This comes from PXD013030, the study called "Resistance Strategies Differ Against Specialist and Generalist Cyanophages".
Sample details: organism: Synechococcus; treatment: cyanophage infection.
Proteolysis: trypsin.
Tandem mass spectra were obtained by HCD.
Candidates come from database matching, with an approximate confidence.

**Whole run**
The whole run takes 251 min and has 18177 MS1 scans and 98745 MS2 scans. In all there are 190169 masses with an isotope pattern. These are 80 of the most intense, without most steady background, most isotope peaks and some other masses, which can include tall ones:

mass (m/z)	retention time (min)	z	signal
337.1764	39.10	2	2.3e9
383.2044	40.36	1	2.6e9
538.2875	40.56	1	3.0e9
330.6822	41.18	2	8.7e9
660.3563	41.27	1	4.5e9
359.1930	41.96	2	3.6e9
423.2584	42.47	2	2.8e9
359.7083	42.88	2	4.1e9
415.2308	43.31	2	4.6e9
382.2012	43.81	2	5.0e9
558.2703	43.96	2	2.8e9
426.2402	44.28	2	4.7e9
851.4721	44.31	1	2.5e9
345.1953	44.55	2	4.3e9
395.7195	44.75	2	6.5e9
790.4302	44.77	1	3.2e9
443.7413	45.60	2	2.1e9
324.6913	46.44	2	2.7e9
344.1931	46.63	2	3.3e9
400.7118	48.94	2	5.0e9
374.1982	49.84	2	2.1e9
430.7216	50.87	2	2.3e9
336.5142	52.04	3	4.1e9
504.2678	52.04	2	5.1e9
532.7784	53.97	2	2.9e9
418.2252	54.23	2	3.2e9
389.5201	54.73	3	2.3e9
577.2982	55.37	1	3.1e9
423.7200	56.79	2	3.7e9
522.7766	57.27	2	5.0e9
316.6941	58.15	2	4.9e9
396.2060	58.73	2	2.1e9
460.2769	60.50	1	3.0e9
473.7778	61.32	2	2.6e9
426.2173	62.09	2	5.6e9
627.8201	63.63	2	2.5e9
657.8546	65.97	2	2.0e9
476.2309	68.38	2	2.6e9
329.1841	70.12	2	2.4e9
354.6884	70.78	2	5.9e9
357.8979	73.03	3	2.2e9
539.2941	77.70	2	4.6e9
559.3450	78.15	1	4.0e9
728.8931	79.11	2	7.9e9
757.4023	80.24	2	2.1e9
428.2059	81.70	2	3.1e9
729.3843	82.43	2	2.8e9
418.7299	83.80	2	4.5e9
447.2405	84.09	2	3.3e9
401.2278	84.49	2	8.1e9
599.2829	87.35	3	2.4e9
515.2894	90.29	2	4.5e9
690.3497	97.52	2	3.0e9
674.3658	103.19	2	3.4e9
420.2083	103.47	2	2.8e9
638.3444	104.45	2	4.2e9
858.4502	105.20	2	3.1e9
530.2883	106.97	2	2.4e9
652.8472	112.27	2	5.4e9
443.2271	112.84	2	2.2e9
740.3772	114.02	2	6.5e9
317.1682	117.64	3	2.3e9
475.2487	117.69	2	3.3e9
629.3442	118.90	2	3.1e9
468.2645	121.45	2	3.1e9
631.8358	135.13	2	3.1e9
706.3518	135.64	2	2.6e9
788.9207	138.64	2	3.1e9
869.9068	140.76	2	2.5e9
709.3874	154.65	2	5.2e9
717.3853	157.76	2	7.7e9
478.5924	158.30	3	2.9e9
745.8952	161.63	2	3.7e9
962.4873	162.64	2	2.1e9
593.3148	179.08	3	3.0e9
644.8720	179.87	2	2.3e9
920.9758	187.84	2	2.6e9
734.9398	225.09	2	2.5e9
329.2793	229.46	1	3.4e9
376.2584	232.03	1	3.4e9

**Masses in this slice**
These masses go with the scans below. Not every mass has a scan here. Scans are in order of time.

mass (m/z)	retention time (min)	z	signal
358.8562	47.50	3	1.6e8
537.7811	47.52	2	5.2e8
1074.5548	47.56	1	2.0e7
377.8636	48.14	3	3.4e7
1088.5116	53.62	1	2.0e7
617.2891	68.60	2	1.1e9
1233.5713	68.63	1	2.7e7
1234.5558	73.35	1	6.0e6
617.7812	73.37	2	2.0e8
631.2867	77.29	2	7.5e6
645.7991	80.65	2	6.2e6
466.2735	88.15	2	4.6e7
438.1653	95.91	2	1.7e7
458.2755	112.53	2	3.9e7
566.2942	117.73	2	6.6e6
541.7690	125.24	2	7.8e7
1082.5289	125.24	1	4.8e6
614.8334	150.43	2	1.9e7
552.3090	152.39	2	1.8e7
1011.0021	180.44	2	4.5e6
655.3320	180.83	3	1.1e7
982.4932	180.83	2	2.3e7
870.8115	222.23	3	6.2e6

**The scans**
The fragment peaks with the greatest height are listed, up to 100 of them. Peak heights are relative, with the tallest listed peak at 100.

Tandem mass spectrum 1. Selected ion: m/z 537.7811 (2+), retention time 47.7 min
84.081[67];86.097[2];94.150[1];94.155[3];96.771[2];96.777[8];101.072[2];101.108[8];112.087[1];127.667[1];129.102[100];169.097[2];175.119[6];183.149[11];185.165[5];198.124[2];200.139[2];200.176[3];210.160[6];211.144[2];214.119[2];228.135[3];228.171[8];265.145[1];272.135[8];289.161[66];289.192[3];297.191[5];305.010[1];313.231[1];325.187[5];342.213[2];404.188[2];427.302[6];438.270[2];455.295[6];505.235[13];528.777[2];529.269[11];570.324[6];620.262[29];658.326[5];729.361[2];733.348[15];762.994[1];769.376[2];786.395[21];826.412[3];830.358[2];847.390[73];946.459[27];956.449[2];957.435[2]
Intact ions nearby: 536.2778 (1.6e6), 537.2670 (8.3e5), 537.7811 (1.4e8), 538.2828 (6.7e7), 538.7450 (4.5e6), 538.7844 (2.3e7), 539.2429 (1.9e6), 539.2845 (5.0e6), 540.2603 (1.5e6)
Putative IDs:
1. KVNIDTDNR: 0.99
Peak assignments: imm(K-NH3) (84.081); imm(L/I) (86.097); a1 (101.108); imm(R-NH3) (112.087); y1 (175.119); NI-CO internal (200.139); a2 (200.176); b2-H2O (210.160); b2-NH3 (211.144); VN internal (214.119); NI internal (228.135); b2 (228.171); y2-NH3 (272.135); y2 (289.161); b3-NH3 (325.187); b3 (342.213); y3 (404.188); a4 (427.302); b4-NH3 (438.270); b4 (455.295); y4 (505.235); precursor-H2O(2+) (528.777); precursor-NH3(2+) (529.269); b5 (570.324); y5 (620.262); y6 (733.348); b7-NH3 (769.376); b7 (786.395); y7-NH3 (830.358); y7 (847.390); y8 (946.459)

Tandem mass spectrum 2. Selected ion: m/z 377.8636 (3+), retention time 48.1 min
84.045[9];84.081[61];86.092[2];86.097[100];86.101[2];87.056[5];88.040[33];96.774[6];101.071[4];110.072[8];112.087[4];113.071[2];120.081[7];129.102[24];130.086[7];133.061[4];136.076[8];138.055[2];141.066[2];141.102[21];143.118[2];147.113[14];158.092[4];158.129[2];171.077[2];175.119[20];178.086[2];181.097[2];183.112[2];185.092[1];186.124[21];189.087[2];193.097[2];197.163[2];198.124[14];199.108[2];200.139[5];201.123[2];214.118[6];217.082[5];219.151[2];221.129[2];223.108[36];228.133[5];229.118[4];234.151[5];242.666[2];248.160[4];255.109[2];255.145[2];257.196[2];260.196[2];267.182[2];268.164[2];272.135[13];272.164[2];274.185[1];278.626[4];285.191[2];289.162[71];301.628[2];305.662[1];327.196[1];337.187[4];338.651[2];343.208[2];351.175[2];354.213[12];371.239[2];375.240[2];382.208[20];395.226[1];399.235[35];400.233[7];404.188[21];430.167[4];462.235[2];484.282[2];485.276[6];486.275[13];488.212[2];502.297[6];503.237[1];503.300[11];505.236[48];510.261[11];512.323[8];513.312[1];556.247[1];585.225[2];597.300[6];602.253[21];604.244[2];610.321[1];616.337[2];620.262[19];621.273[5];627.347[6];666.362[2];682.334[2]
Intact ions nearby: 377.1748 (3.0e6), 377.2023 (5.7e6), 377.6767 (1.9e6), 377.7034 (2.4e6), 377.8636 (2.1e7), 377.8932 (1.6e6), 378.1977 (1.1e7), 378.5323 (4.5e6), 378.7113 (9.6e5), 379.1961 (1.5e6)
Compared with scan 1, the neutral mass is about 57.02 Da heavier. Recurring here: that scan's y1, y2, y3, y4 and y5. Moved by the same mass: scan 1's b2 to 285.191, b3 to 399.235, b4 to 512.323, b5 to 627.347.
Putative IDs:
1. (+57.02)-KVNIDTDNR: 0.70
2. K(+57.02)VNIDTDNR: 0.20
3. another sequence or form: 0.10
The site of the modification is ambiguous.
Peak assignments (top candidate): imm(K-NH3) (84.081); imm(L/I) (86.097); imm(N) (87.056); imm(D) (88.040); imm(R-NH3) (112.087); y1-NH3 (158.092); a1 (158.129); y1 (175.119); b1 (186.124); DT-CO internal (189.087); NI-CO internal (200.139); ID-CO internal (201.123); VN internal (214.118); DT internal (217.082); NI internal (228.133); ID internal (229.118); a2 (257.196); b2-H2O (267.182); b2-NH3 (268.164); y2-NH3 (272.135); b2 (285.191); y2 (289.162); y5-H2O(2+) (301.628); b5-NH3(2+) (305.662); a3 (371.239); b3-NH3 (382.208); b3 (399.235); y3 (404.188); y4-NH3 (488.212); y4 (505.236); b4 (512.323); y5-H2O (602.253); b5-NH3 (610.321); y5 (620.262); b5 (627.347)

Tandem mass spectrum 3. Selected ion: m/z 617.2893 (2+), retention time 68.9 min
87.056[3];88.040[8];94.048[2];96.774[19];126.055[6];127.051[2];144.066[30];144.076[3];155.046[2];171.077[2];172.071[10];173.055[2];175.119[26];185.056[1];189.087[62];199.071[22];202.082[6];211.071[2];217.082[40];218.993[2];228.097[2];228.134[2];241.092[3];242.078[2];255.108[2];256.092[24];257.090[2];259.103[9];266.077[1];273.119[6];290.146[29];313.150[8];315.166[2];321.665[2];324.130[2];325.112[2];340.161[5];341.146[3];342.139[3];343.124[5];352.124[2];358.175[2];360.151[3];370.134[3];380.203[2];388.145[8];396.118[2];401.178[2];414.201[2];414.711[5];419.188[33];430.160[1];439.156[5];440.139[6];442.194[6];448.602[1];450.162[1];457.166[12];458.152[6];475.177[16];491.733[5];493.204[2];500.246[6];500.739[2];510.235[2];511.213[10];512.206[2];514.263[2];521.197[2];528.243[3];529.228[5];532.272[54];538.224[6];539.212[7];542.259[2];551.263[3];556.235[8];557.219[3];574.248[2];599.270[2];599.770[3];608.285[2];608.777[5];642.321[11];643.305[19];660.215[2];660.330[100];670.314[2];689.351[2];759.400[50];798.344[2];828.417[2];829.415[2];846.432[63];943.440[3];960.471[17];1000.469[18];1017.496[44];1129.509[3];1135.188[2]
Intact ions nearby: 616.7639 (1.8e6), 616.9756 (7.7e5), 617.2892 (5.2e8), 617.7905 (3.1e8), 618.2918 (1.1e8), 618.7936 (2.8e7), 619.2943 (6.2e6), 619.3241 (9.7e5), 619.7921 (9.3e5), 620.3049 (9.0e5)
Putative IDs:
1. DTGNSVQLEDR: 0.99
Peak assignments: imm(N) (87.056); a1 (88.040); GN-CO internal (144.076); GN internal (172.071); y1 (175.119); a2 (189.087); b2-H2O (199.071); NS internal (202.082); b2 (217.082); VQ internal (228.134); GNS-H2O internal (241.092); b3-H2O (256.092); GNS internal (259.103); y2-NH3 (273.119); y2 (290.146); SVQ internal (315.166); y5-H2O(2+) (321.665); GNSV internal (358.175); a4 (360.151); b4-H2O (370.134); y6(2+) (380.203); b4 (388.145); y3-H2O (401.178); y7-H2O(2+) (414.711); y3 (419.188); b5-H2O (457.166); b5-NH3 (458.152); b5 (475.177); y9-H2O(2+) (500.246); y9-NH3(2+) (500.739); y4-H2O (514.263); y4 (532.272); y10-NH3(2+) (551.263); b6-H2O (556.235); b6-NH3 (557.219); b6 (574.248); precursor-H2O(2+) (608.285); precursor-NH3(2+) (608.777); y5-H2O (642.321); y5-NH3 (643.305); y5 (660.330); y6 (759.400); y7-H2O (828.417); y7 (846.432); y8-NH3 (943.440); y8 (960.471); y9-NH3 (1000.469); y9 (1017.496)

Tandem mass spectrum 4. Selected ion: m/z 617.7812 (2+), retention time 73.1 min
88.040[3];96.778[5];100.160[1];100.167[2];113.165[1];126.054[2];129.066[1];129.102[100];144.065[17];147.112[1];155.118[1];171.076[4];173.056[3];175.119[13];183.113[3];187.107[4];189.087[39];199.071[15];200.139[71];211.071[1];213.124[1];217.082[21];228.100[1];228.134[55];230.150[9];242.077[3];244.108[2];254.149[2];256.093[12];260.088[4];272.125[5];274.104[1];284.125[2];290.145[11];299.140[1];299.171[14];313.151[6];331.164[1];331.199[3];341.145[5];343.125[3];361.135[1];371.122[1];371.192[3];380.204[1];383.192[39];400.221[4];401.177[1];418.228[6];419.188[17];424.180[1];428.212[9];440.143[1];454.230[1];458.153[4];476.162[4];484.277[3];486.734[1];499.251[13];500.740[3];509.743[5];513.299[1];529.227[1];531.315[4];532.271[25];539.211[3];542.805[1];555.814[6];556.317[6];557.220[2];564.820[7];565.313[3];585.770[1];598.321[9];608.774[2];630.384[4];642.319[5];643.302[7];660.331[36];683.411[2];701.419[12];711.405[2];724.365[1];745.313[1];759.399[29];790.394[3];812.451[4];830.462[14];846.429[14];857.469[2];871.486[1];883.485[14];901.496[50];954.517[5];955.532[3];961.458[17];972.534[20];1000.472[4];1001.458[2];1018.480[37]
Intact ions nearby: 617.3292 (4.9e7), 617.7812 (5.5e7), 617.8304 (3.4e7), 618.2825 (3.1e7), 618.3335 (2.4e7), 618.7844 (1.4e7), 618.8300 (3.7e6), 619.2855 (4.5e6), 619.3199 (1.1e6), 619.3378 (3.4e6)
Relative to scan 3, this peptide measures about 0.98 Da heavier. Recurring here: that scan's y1, y2, y3, y4, y5, y6, y6(2+) and y7. Moved by the same mass: scan 3's b5 to 476.162, y8 to 961.458, y9 to 1018.480.
Putative IDs:
1. DTGN(+0.98)SVQLEDR: 0.99
Peak assignments: a1 (88.040); y1 (175.119); a2 (189.087); b2-H2O (199.071); b2 (217.082); GN(+0.98)S-H2O internal (242.077); b3-H2O (256.093); GN(+0.98)S internal (260.088); b3 (274.104); y2 (290.145); TGN(+0.98)S internal (361.135); b4-H2O (371.122); QLE internal (371.192); y6(2+) (380.204); y3-H2O (401.177); y3 (419.188); b5-H2O (458.153); b5 (476.162); y9-H2O(2+) (500.740); y9(2+) (509.743); y4 (532.271); b6-H2O (557.220); precursor-H2O(2+) (608.774); y5-H2O (642.319); y5-NH3 (643.302); y5 (660.331); y6 (759.399); y7 (846.429); y8 (961.458); y9-H2O (1000.472); y9-NH3 (1001.458); y9 (1018.480)

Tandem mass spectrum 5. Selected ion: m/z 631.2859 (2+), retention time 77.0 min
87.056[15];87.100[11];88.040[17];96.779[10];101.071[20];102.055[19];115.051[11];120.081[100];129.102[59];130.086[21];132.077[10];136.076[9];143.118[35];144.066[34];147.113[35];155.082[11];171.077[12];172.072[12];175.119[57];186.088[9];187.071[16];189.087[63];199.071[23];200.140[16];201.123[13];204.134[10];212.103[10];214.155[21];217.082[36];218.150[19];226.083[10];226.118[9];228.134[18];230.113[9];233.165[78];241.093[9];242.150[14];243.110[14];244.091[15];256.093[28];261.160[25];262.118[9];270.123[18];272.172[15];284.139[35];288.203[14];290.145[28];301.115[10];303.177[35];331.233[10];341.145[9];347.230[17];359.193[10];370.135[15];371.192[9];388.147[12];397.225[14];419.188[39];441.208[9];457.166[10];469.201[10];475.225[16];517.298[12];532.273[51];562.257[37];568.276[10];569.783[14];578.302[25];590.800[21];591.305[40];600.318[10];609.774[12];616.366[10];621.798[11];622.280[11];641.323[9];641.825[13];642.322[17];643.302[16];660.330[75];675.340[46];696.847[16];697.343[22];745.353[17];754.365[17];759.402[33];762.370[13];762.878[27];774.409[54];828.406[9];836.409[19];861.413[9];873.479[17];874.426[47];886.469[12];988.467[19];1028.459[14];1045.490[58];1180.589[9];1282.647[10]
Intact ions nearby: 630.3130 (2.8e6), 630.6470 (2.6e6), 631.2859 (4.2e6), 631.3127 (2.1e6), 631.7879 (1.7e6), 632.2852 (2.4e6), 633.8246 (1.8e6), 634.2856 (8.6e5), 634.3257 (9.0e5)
Relative to scan 3, the neutral mass is about 27.99 Da heavier. Recurring here: that scan's b2, b4, y1, y2, y3, y4, y5 and y6. Moved by the same mass: that scan's y7 to 874.426, y8 to 988.467, y9 to 1045.490.
Putative IDs:
1. DTGNS(+27.99)VQLEDR: 0.90
Peak assignments: imm(N) (87.056); a1 (88.040); imm(Q) (101.071); imm(E) (102.055); y1 (175.119); a2 (189.087); b2-H2O (199.071); b2 (217.082); b3-H2O (256.093); y2 (290.145); b4-H2O (370.135); QLE internal (371.192); b4 (388.147); y3 (419.188); y4 (532.273); precursor-H2O(2+) (622.280); y5-H2O (642.322); y5-NH3 (643.302); y5 (660.330); y6 (759.402); y7 (874.426); y8 (988.467); y9-NH3 (1028.459); y9 (1045.490)

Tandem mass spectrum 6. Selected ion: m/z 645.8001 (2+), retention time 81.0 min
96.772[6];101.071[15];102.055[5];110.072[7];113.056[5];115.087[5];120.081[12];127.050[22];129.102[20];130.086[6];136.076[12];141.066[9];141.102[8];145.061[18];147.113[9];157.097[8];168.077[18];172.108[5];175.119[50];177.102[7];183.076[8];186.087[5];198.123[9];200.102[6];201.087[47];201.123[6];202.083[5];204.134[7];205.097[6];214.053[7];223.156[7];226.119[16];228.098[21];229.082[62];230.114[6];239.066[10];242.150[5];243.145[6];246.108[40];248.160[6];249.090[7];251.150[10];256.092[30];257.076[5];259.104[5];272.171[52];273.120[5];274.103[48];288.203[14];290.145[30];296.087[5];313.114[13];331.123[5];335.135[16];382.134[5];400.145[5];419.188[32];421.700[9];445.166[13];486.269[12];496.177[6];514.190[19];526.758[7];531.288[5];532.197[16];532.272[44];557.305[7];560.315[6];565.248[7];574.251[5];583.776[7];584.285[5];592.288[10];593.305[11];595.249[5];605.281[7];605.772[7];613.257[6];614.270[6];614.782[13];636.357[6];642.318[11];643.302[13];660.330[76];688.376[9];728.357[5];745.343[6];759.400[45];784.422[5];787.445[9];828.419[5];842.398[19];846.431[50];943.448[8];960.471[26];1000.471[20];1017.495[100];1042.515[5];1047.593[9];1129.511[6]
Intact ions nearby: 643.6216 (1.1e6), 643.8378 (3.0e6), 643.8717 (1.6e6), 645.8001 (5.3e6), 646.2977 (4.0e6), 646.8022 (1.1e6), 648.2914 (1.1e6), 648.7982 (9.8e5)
Compared with scan 3, this peptide measures about 57.02 Da heavier. Recurring here: that scan's y2, y3, y4, y5, y6, y7, y8 and y9. Moved by the same mass: that scan's b2 to 274.103, b4 to 445.166, b5 to 532.197.
Putative IDs:
1. (+57.02)-DTGNSVQLEDR: 0.70
2. another sequence or form: 0.30
Peak assignments: imm(Q) (101.071); imm(E) (102.055); a1 (145.061); y1 (175.119); NS internal (202.083); QL internal (242.150); a2 (246.108); b2-H2O (256.092); GNS internal (259.104); y2-NH3 (273.120); b2 (274.103); y2 (290.145); b3-H2O (313.114); b3 (331.123); y3 (419.188); b4 (445.166); b5-H2O (514.190); b5 (532.197); y4 (532.272); b6-H2O (613.257); y5-H2O (642.318); y5-NH3 (643.302); y5 (660.330); y6 (759.400); y7-H2O (828.419); y7 (846.431); y8-NH3 (943.448); y8 (960.471); y9-NH3 (1000.471); y9 (1017.495)

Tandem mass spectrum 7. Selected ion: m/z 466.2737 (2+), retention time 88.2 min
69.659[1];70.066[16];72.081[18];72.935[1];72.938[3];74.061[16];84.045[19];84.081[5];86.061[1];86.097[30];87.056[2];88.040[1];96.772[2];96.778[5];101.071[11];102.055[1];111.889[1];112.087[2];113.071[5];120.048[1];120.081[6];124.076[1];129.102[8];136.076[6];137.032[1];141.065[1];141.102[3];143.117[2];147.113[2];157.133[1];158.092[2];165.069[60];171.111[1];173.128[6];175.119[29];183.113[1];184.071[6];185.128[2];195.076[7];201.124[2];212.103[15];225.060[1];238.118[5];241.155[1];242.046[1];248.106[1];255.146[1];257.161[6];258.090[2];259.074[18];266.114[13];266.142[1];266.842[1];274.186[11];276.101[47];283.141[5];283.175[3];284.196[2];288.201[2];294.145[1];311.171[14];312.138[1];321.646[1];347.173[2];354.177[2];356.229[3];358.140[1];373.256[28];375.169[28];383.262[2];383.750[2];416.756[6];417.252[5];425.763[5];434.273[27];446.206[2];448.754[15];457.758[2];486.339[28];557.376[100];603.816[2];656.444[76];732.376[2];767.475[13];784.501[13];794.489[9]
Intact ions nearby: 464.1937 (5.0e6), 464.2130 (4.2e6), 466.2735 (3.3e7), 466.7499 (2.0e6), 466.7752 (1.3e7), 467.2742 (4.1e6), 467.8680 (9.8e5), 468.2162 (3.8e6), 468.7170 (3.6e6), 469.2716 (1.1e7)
Putative IDs:
1. M(+15.99)QVAIVVR: 0.99
Peak assignments: imm(V) (72.081); imm(Q-NH3) (84.045); imm(L/I) (86.097); imm(Q) (101.071); imm(R-NH3) (112.087); a1 (120.048); VA-CO internal (143.117); AI-CO internal (157.133); y1-NH3 (158.092); VA internal (171.111); y1 (175.119); AI internal (185.128); b2-CH4SO (212.103); a2 (248.106); y2-NH3 (257.161); b2-H2O (258.090); b2-NH3 (259.074); y2 (274.186); b2 (276.101); VAI internal (284.196); b3-CH4SO (311.171); a3 (347.173); y3-NH3 (356.229); b3-NH3 (358.140); y3 (373.256); b3 (375.169); VAIV internal (383.262); precursor-CH4SO(2+) (434.273); b4 (446.206); precursor-NH3(2+) (457.758); y4 (486.339); y5 (557.376); y6 (656.444); y7-NH3 (767.475); y7 (784.501)

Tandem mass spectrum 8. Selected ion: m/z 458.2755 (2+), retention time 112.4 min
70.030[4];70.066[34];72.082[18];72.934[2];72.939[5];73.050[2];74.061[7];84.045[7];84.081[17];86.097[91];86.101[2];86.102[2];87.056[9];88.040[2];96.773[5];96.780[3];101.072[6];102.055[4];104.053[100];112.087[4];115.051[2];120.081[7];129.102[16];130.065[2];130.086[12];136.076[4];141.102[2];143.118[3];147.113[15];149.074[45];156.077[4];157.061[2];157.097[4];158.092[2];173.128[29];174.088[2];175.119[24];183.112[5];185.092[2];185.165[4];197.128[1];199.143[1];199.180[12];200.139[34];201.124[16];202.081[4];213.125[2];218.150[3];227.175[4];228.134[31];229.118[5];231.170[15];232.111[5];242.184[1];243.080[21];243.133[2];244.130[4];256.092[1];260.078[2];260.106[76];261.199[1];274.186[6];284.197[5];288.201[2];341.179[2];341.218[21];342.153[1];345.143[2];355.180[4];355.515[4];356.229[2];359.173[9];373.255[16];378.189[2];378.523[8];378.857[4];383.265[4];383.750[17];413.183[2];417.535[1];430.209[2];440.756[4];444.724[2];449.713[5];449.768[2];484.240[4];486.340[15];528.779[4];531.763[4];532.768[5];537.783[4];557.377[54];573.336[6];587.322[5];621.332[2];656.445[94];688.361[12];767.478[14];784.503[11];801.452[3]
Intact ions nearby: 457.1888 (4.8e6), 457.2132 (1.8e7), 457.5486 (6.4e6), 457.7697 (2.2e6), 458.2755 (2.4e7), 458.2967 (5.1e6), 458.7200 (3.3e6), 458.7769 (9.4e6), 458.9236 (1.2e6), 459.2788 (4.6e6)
Relative to scan 7, the neutral mass is about 16.00 Da lighter. Shared peaks include that scan's y1, y2, y3, y4, y5, y6 and y7. Shifted by that mass: that scan's b2 to 260.106, b3 to 359.173, b4 to 430.209.
Putative IDs:
1. MQVAIVVR: 0.99
Peak assignments: imm(V) (72.082); imm(Q-NH3) (84.045); imm(L/I) (86.097); imm(Q) (101.072); imm(M) (104.053); imm(R-NH3) (112.087); y1-NH3 (158.092); y1 (175.119); VV internal (199.143); QV-CO internal (200.139); QV internal (228.134); a2 (232.111); b2-NH3 (243.080); b2 (260.106); y2 (274.186); VAI internal (284.197); y3-NH3 (356.229); b3 (359.173); y3 (373.255); VAIV internal (383.265); b4-NH3 (413.183); b4 (430.209); y4 (486.340); y5 (557.377); y6 (656.445); y7-NH3 (767.478); y7 (784.503)

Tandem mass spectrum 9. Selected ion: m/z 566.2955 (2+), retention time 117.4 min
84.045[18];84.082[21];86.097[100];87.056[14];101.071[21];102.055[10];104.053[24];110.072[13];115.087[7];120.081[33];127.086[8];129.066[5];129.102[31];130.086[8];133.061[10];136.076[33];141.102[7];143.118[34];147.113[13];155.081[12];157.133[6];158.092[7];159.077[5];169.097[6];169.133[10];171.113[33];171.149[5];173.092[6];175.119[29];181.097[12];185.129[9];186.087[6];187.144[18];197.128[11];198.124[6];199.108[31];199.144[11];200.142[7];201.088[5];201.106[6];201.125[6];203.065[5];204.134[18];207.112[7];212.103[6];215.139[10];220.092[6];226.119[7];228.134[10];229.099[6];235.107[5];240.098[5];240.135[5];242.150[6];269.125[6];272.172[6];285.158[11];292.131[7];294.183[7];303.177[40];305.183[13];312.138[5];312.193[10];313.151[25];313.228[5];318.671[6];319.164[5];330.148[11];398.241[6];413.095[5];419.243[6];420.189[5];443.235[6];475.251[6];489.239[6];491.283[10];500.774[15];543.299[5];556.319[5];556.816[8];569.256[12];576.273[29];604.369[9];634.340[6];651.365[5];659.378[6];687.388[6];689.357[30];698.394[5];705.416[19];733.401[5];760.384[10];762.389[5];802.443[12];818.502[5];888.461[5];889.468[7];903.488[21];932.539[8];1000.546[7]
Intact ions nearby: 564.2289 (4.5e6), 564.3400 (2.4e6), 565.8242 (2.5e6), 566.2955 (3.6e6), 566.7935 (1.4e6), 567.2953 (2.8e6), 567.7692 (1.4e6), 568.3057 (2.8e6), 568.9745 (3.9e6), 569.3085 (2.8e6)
Putative IDs:
1. MPTLLSADQR: 0.99
Peak assignments: imm(Q-NH3) (84.045); imm(L/I) (86.097); imm(Q) (101.071); imm(M) (104.053); y1-NH3 (158.092); y1 (175.119); a2 (201.106); b2 (229.099); PTL-H2O internal (294.183); y2 (303.177); b3-H2O (312.138); PTL internal (312.193); b3 (330.148); b4 (443.235); y4 (489.239); y9(2+) (500.774); b5 (556.319); y5 (576.273); y6 (689.357); y7 (802.443); y8 (903.488); y9 (1000.546)

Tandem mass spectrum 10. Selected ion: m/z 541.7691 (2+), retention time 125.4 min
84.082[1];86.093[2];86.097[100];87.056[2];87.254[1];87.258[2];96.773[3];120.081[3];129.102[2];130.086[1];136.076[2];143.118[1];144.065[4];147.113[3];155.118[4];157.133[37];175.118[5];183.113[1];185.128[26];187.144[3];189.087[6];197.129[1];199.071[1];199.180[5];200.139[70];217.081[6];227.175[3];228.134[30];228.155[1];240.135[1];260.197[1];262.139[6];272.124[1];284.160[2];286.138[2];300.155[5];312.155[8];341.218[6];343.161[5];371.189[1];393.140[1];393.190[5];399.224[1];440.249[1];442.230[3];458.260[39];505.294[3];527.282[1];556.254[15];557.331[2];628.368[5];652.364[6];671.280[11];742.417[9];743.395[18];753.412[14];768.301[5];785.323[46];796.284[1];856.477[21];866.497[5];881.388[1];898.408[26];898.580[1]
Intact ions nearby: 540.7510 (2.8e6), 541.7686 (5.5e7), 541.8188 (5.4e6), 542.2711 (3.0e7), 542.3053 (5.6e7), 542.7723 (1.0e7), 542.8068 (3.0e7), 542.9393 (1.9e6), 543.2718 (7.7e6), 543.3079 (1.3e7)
Putative IDs:
1. ALINDYMSR: 0.99
Peak assignments: imm(L/I) (86.097); imm(N) (87.056); imm(Y) (136.076); a2 (157.133); y1 (175.118); b2 (185.128); LI-CO internal (199.180); IN-CO internal (200.139); LI internal (227.175); IN internal (228.134); LIN internal (341.218); IND internal (343.161); NDY internal (393.140); y3 (393.190); b5 (527.282); y4 (556.254); y5 (671.280); y6-NH3 (768.301); y6 (785.323); y7-NH3 (881.388); y7 (898.408)

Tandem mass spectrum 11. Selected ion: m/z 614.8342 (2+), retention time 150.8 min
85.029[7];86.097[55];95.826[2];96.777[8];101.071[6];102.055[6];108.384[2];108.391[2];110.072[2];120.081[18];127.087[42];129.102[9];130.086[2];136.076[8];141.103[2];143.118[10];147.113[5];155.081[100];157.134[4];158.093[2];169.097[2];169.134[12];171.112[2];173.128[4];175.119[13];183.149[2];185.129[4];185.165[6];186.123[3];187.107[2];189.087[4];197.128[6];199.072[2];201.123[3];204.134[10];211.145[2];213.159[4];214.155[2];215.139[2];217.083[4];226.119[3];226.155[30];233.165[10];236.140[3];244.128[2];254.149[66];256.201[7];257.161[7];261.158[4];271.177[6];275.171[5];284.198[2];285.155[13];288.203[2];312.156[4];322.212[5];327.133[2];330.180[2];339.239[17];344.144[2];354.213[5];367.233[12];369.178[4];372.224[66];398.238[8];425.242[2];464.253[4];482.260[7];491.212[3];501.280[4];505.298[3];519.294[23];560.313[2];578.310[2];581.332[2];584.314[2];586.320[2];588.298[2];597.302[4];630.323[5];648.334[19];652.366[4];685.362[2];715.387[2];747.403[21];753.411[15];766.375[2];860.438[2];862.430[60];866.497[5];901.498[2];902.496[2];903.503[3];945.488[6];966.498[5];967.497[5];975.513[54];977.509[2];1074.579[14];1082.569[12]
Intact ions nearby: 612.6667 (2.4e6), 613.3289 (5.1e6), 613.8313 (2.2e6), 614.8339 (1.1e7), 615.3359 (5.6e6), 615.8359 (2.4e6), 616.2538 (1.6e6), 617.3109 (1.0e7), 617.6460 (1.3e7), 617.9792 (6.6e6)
Putative IDs:
1. GPVLDVEFPAGK: 0.99
Peak assignments: imm(L/I) (86.097); imm(E) (102.055); imm(F) (120.081); a2 (127.087); y1-H2O (129.102); y1-NH3 (130.086); PA-CO internal (141.103); y1 (147.113); b2 (155.081); PA internal (169.097); PV-CO internal (169.134); VL-CO internal (185.165); y2-H2O (186.123); y2-NH3 (187.107); PV internal (197.128); y2 (204.134); VL internal (213.159); PAG internal (226.119); a3 (226.155); b3-H2O (236.140); b3 (254.149); y3-H2O (257.161); y3 (275.171); a4 (339.239); DVE internal (344.144); y4-H2O (354.213); b4 (367.233); y4 (372.224); PVLD internal (425.242); b5-H2O (464.253); b5 (482.260); DVEF internal (491.212); y5 (519.294); b6 (581.332); y11(2+) (586.320); y6-H2O (630.323); y6 (648.334); y7 (747.403); y8 (862.430); y9 (975.513); y10 (1074.579)

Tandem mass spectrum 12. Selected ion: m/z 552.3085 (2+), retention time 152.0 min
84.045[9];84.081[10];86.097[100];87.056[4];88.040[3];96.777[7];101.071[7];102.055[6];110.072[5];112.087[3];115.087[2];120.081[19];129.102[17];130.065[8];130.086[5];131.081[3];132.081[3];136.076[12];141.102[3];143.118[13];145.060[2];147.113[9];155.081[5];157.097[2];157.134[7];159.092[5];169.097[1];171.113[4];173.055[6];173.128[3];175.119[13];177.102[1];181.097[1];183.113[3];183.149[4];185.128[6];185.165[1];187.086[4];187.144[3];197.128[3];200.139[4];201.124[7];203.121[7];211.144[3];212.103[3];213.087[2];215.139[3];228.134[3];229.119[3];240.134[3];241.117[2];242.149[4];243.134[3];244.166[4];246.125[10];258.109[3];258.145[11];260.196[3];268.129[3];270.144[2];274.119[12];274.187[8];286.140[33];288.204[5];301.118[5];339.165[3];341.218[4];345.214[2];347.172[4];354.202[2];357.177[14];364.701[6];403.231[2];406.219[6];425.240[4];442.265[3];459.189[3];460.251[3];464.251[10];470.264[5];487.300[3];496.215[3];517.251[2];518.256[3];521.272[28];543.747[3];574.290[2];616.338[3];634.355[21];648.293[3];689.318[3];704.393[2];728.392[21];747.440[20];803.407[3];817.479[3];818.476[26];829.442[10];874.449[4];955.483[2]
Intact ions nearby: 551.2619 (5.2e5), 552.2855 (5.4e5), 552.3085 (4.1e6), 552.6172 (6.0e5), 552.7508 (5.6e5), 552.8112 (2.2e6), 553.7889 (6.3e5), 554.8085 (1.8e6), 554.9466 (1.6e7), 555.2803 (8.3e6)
Putative IDs:
1. DGLALLGPGYK: 0.99
Peak assignments: imm(K-NH3) (84.081); imm(L/I) (86.097); a1 (88.040); y1-H2O (129.102); y1-NH3 (130.086); imm(Y) (136.076); GL-CO internal (143.118); a2 (145.060); y1 (147.113); GP internal (155.081); LA-CO internal (157.134); GL internal (171.113); b2 (173.055); LA internal (185.128); GPG internal (212.103); GLA internal (242.149); a3 (258.145); b3-H2O (268.129); b3 (286.140); b4-H2O (339.165); b4 (357.177); a5 (442.265); y4 (464.251); b5 (470.264); y5 (521.272); y6 (634.355); y7 (747.440); y8 (818.476)

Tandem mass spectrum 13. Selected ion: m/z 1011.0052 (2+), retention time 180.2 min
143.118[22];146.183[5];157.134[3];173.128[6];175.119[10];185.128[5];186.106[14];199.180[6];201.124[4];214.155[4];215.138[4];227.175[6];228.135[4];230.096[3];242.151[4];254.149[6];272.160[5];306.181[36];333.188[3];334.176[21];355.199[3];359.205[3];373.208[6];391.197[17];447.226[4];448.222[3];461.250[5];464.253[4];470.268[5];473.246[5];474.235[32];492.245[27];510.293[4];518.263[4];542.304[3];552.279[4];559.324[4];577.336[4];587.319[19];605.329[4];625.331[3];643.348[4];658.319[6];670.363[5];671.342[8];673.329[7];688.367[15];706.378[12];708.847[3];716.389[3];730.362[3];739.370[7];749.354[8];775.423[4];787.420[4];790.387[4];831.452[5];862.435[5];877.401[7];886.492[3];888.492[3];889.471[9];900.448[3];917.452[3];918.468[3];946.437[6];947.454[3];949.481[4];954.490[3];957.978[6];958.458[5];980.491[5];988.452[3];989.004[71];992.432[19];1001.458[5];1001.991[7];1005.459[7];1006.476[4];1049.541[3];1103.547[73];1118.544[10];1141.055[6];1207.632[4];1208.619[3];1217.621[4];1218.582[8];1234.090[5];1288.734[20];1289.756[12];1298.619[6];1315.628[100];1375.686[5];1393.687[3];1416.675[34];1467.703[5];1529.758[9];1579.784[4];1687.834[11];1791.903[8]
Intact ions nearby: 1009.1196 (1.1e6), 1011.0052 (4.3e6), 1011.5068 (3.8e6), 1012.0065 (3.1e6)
Putative IDs:
1. (+57.02)-LYGTLTPDPGSIFENSPR: 0.70
2. another sequence or form: 0.30
Peak assignments: a1 (143.118); SI-CO internal (173.128); y1 (175.119); SI internal (201.124); TL internal (215.138); GTL-H2O internal (254.149); GTL internal (272.160); a2 (306.181); b2 (334.176); PGSI internal (355.199); y3 (359.205); GTLT internal (373.208); b3 (391.197); a4 (464.253); y4 (473.246); b4-H2O (474.235); b4 (492.245); y10(2+) (552.279); a5 (577.336); b5-H2O (587.319); b5 (605.329); y12(2+) (658.319); b6-H2O (688.367); b6 (706.378); y13(2+) (708.847); y6 (749.354); y7 (862.435); b8-H2O (900.448); b8 (918.468); y8 (949.481); precursor-H2O(2+) (1001.991); y10 (1103.547); y11 (1218.582); y12 (1315.628); y13 (1416.675); y14 (1529.758); y16 (1687.834)

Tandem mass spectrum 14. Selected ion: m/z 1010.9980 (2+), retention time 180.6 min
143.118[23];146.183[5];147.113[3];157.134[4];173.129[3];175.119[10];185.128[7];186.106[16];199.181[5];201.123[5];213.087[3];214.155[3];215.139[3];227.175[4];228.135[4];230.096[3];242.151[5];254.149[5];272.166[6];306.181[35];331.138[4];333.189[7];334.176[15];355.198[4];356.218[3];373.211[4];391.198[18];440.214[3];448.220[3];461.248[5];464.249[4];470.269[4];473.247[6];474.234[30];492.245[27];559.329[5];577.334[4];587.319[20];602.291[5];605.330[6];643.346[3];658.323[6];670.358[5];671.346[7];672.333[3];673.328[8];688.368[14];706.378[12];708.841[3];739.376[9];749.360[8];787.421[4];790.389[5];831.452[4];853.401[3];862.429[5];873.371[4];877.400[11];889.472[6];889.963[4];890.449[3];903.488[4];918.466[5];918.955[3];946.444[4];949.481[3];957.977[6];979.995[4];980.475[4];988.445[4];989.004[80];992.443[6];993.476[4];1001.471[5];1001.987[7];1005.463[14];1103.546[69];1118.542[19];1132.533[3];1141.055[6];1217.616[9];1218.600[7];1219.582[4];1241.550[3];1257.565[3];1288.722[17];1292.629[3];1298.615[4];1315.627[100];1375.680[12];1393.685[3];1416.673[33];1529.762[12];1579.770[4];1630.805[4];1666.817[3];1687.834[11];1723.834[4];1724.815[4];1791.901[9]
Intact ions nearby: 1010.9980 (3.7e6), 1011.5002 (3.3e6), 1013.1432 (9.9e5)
Putative IDs:
1. (+57.02)-LYGTLTPDPGSIFENSPR: 0.70
2. another sequence or form: 0.30
Peak assignments: a1 (143.118); SI-CO internal (173.129); y1 (175.119); SI internal (201.123); PD internal (213.087); TL internal (215.139); a2 (306.181); b2 (334.176); PGSI internal (355.198); GTLT internal (373.211); b3 (391.198); a4 (464.249); y4 (473.247); b4-H2O (474.234); b4 (492.245); a5 (577.334); b5-H2O (587.319); y5 (602.291); b5 (605.330); y12(2+) (658.323); b6-H2O (688.368); b6 (706.378); y13(2+) (708.841); y6 (749.360); b8 (918.466); y8 (949.481); precursor-H2O(2+) (1001.987); y10 (1103.546); y12-NH3 (1298.615); y12 (1315.627); y13 (1416.673); y14 (1529.762); y15 (1630.805); y16 (1687.834)

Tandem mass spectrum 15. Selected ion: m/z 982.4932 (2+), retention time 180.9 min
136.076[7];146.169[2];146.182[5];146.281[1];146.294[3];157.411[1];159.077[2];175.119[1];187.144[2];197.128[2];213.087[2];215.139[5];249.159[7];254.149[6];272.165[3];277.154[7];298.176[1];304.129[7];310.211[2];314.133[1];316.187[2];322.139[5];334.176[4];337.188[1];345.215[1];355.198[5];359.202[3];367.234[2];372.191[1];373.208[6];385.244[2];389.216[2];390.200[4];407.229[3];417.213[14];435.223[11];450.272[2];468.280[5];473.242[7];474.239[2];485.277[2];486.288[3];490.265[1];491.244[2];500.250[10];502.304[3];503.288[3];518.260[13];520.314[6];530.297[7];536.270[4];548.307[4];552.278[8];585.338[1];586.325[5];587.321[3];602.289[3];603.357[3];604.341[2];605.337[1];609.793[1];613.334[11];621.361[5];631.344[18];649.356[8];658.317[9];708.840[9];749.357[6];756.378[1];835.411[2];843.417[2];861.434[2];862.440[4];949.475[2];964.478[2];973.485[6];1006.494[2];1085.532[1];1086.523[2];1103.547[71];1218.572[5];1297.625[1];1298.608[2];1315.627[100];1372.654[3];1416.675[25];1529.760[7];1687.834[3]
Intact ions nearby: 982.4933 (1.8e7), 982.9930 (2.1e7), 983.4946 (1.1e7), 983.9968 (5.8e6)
Putative IDs:
1. LYGTLTPDPGSIFENSPR: 0.99
Peak assignments: imm(Y) (136.076); GT internal (159.077); y1 (175.119); TL-CO internal (187.144); TL-H2O internal (197.128); PD internal (213.087); TL internal (215.139); a2 (249.159); b2 (277.154); TLT-H2O internal (298.176); YGT-H2O internal (304.129); TPD internal (314.133); TLT internal (316.187); YGT internal (322.139); b3 (334.176); PGSI internal (355.198); y3 (359.202); IFE-H2O internal (372.191); GTLT internal (373.208); IFE internal (390.200); a4 (407.229); b4-H2O (417.213); b4 (435.223); y4 (473.242); a5 (520.314); b5-H2O (530.297); b5 (548.307); y10(2+) (552.278); y5 (602.289); y11(2+) (609.793); a6 (621.361); b6-H2O (631.344); b6 (649.356); y12(2+) (658.317); y13(2+) (708.840); y6 (749.357); y14-H2O(2+) (756.378); y16-H2O(2+) (835.411); b8-H2O (843.417); b8 (861.434); y7 (862.440); y8 (949.475); precursor-H2O(2+) (973.485); y9 (1006.494); y10-H2O (1085.532); y10-NH3 (1086.523); y10 (1103.547); y11 (1218.572); y12-H2O (1297.625); y12-NH3 (1298.608); y12 (1315.627); y13 (1416.675); y14 (1529.760); y16 (1687.834)

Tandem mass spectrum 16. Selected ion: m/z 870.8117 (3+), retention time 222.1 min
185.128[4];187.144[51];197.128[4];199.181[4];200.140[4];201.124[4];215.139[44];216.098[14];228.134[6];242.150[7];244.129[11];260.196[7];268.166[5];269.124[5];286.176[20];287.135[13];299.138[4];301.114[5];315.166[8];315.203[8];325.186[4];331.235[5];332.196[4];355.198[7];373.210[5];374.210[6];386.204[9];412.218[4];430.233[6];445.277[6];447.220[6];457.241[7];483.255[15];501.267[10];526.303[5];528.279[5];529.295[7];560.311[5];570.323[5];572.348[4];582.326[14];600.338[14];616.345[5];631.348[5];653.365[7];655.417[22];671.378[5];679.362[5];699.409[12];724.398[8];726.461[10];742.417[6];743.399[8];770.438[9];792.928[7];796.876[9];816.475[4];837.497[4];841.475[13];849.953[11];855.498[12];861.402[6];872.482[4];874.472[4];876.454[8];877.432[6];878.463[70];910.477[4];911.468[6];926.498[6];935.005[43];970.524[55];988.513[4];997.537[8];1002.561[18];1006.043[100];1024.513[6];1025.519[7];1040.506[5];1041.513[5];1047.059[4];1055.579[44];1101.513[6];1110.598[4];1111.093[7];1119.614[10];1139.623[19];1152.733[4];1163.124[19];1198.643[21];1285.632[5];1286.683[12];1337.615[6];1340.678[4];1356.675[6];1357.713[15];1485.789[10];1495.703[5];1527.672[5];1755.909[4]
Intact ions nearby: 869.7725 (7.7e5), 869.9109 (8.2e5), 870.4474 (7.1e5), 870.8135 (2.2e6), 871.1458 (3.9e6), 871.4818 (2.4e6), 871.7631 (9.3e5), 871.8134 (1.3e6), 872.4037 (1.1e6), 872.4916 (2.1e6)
Putative IDs:
1. TLASQVAALGNVQAFHFEAPLNALK: 0.90
Peak assignments: LA internal (185.128); a2 (187.144); b2-H2O (197.128); QV-CO internal (200.140); b2 (215.139); SQ internal (216.098); QV internal (228.134); VAA internal (242.150); y2 (260.196); b3-H2O (268.166); ASQ-H2O internal (269.124); b3 (286.176); ASQ internal (287.135); SQV internal (315.166); PLN internal (325.186); y3 (331.235); b4-H2O (355.198); b4 (373.210); ASQV internal (386.204); y4 (445.277); b5-H2O (483.255); b5 (501.267); y10(2+) (570.323); b6-H2O (582.326); b6 (600.338); b7-H2O (653.365); y6 (655.417); b7 (671.378); y12(2+) (679.362); b8-H2O (724.398); y7 (726.461); b8 (742.417); y13(2+) (743.399); y14(2+) (792.928); b9-H2O (837.497); y15(2+) (849.953); b9 (855.498); b17(2+) (878.463); y17-NH3(2+) (926.498); y17(2+) (935.005); y18(2+) (970.524); y19-NH3(2+) (997.537); y9 (1002.561); y19(2+) (1006.043); y20-NH3(2+) (1047.059); y20(2+) (1055.579); y21-H2O(2+) (1110.598); y21-NH3(2+) (1111.093); y21(2+) (1119.614); y10 (1139.623); y22(2+) (1163.124); y23(2+) (1198.643); y11 (1286.683); y12 (1357.713); y13 (1485.789); b17 (1755.909)

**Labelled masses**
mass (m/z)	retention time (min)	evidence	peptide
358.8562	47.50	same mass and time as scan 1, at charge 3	KVNIDTDNR
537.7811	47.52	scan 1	KVNIDTDNR
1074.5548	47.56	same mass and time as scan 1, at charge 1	KVNIDTDNR
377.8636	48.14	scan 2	(+57.02)-KVNIDTDNR (site uncertain)
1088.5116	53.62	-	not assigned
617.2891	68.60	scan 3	DTGNSVQLEDR
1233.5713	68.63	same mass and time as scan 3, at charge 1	DTGNSVQLEDR
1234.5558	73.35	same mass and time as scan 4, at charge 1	DTGN(+0.98)SVQLEDR
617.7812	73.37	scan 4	DTGN(+0.98)SVQLEDR
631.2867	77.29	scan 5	DTGNS(+27.99)VQLEDR
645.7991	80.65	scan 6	(+57.02)-DTGNSVQLEDR (uncertain)
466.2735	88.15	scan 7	M(+15.99)QVAIVVR
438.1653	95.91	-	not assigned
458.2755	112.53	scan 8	MQVAIVVR
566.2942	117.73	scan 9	MPTLLSADQR
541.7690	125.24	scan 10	ALINDYMSR
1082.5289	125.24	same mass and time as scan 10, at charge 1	ALINDYMSR
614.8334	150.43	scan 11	GPVLDVEFPAGK
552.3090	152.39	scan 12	DGLALLGPGYK
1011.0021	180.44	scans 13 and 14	(+57.02)-LYGTLTPDPGSIFENSPR (uncertain)
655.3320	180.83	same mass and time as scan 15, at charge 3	LYGTLTPDPGSIFENSPR
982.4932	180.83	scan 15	LYGTLTPDPGSIFENSPR
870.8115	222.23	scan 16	TLASQVAALGNVQAFHFEAPLNALK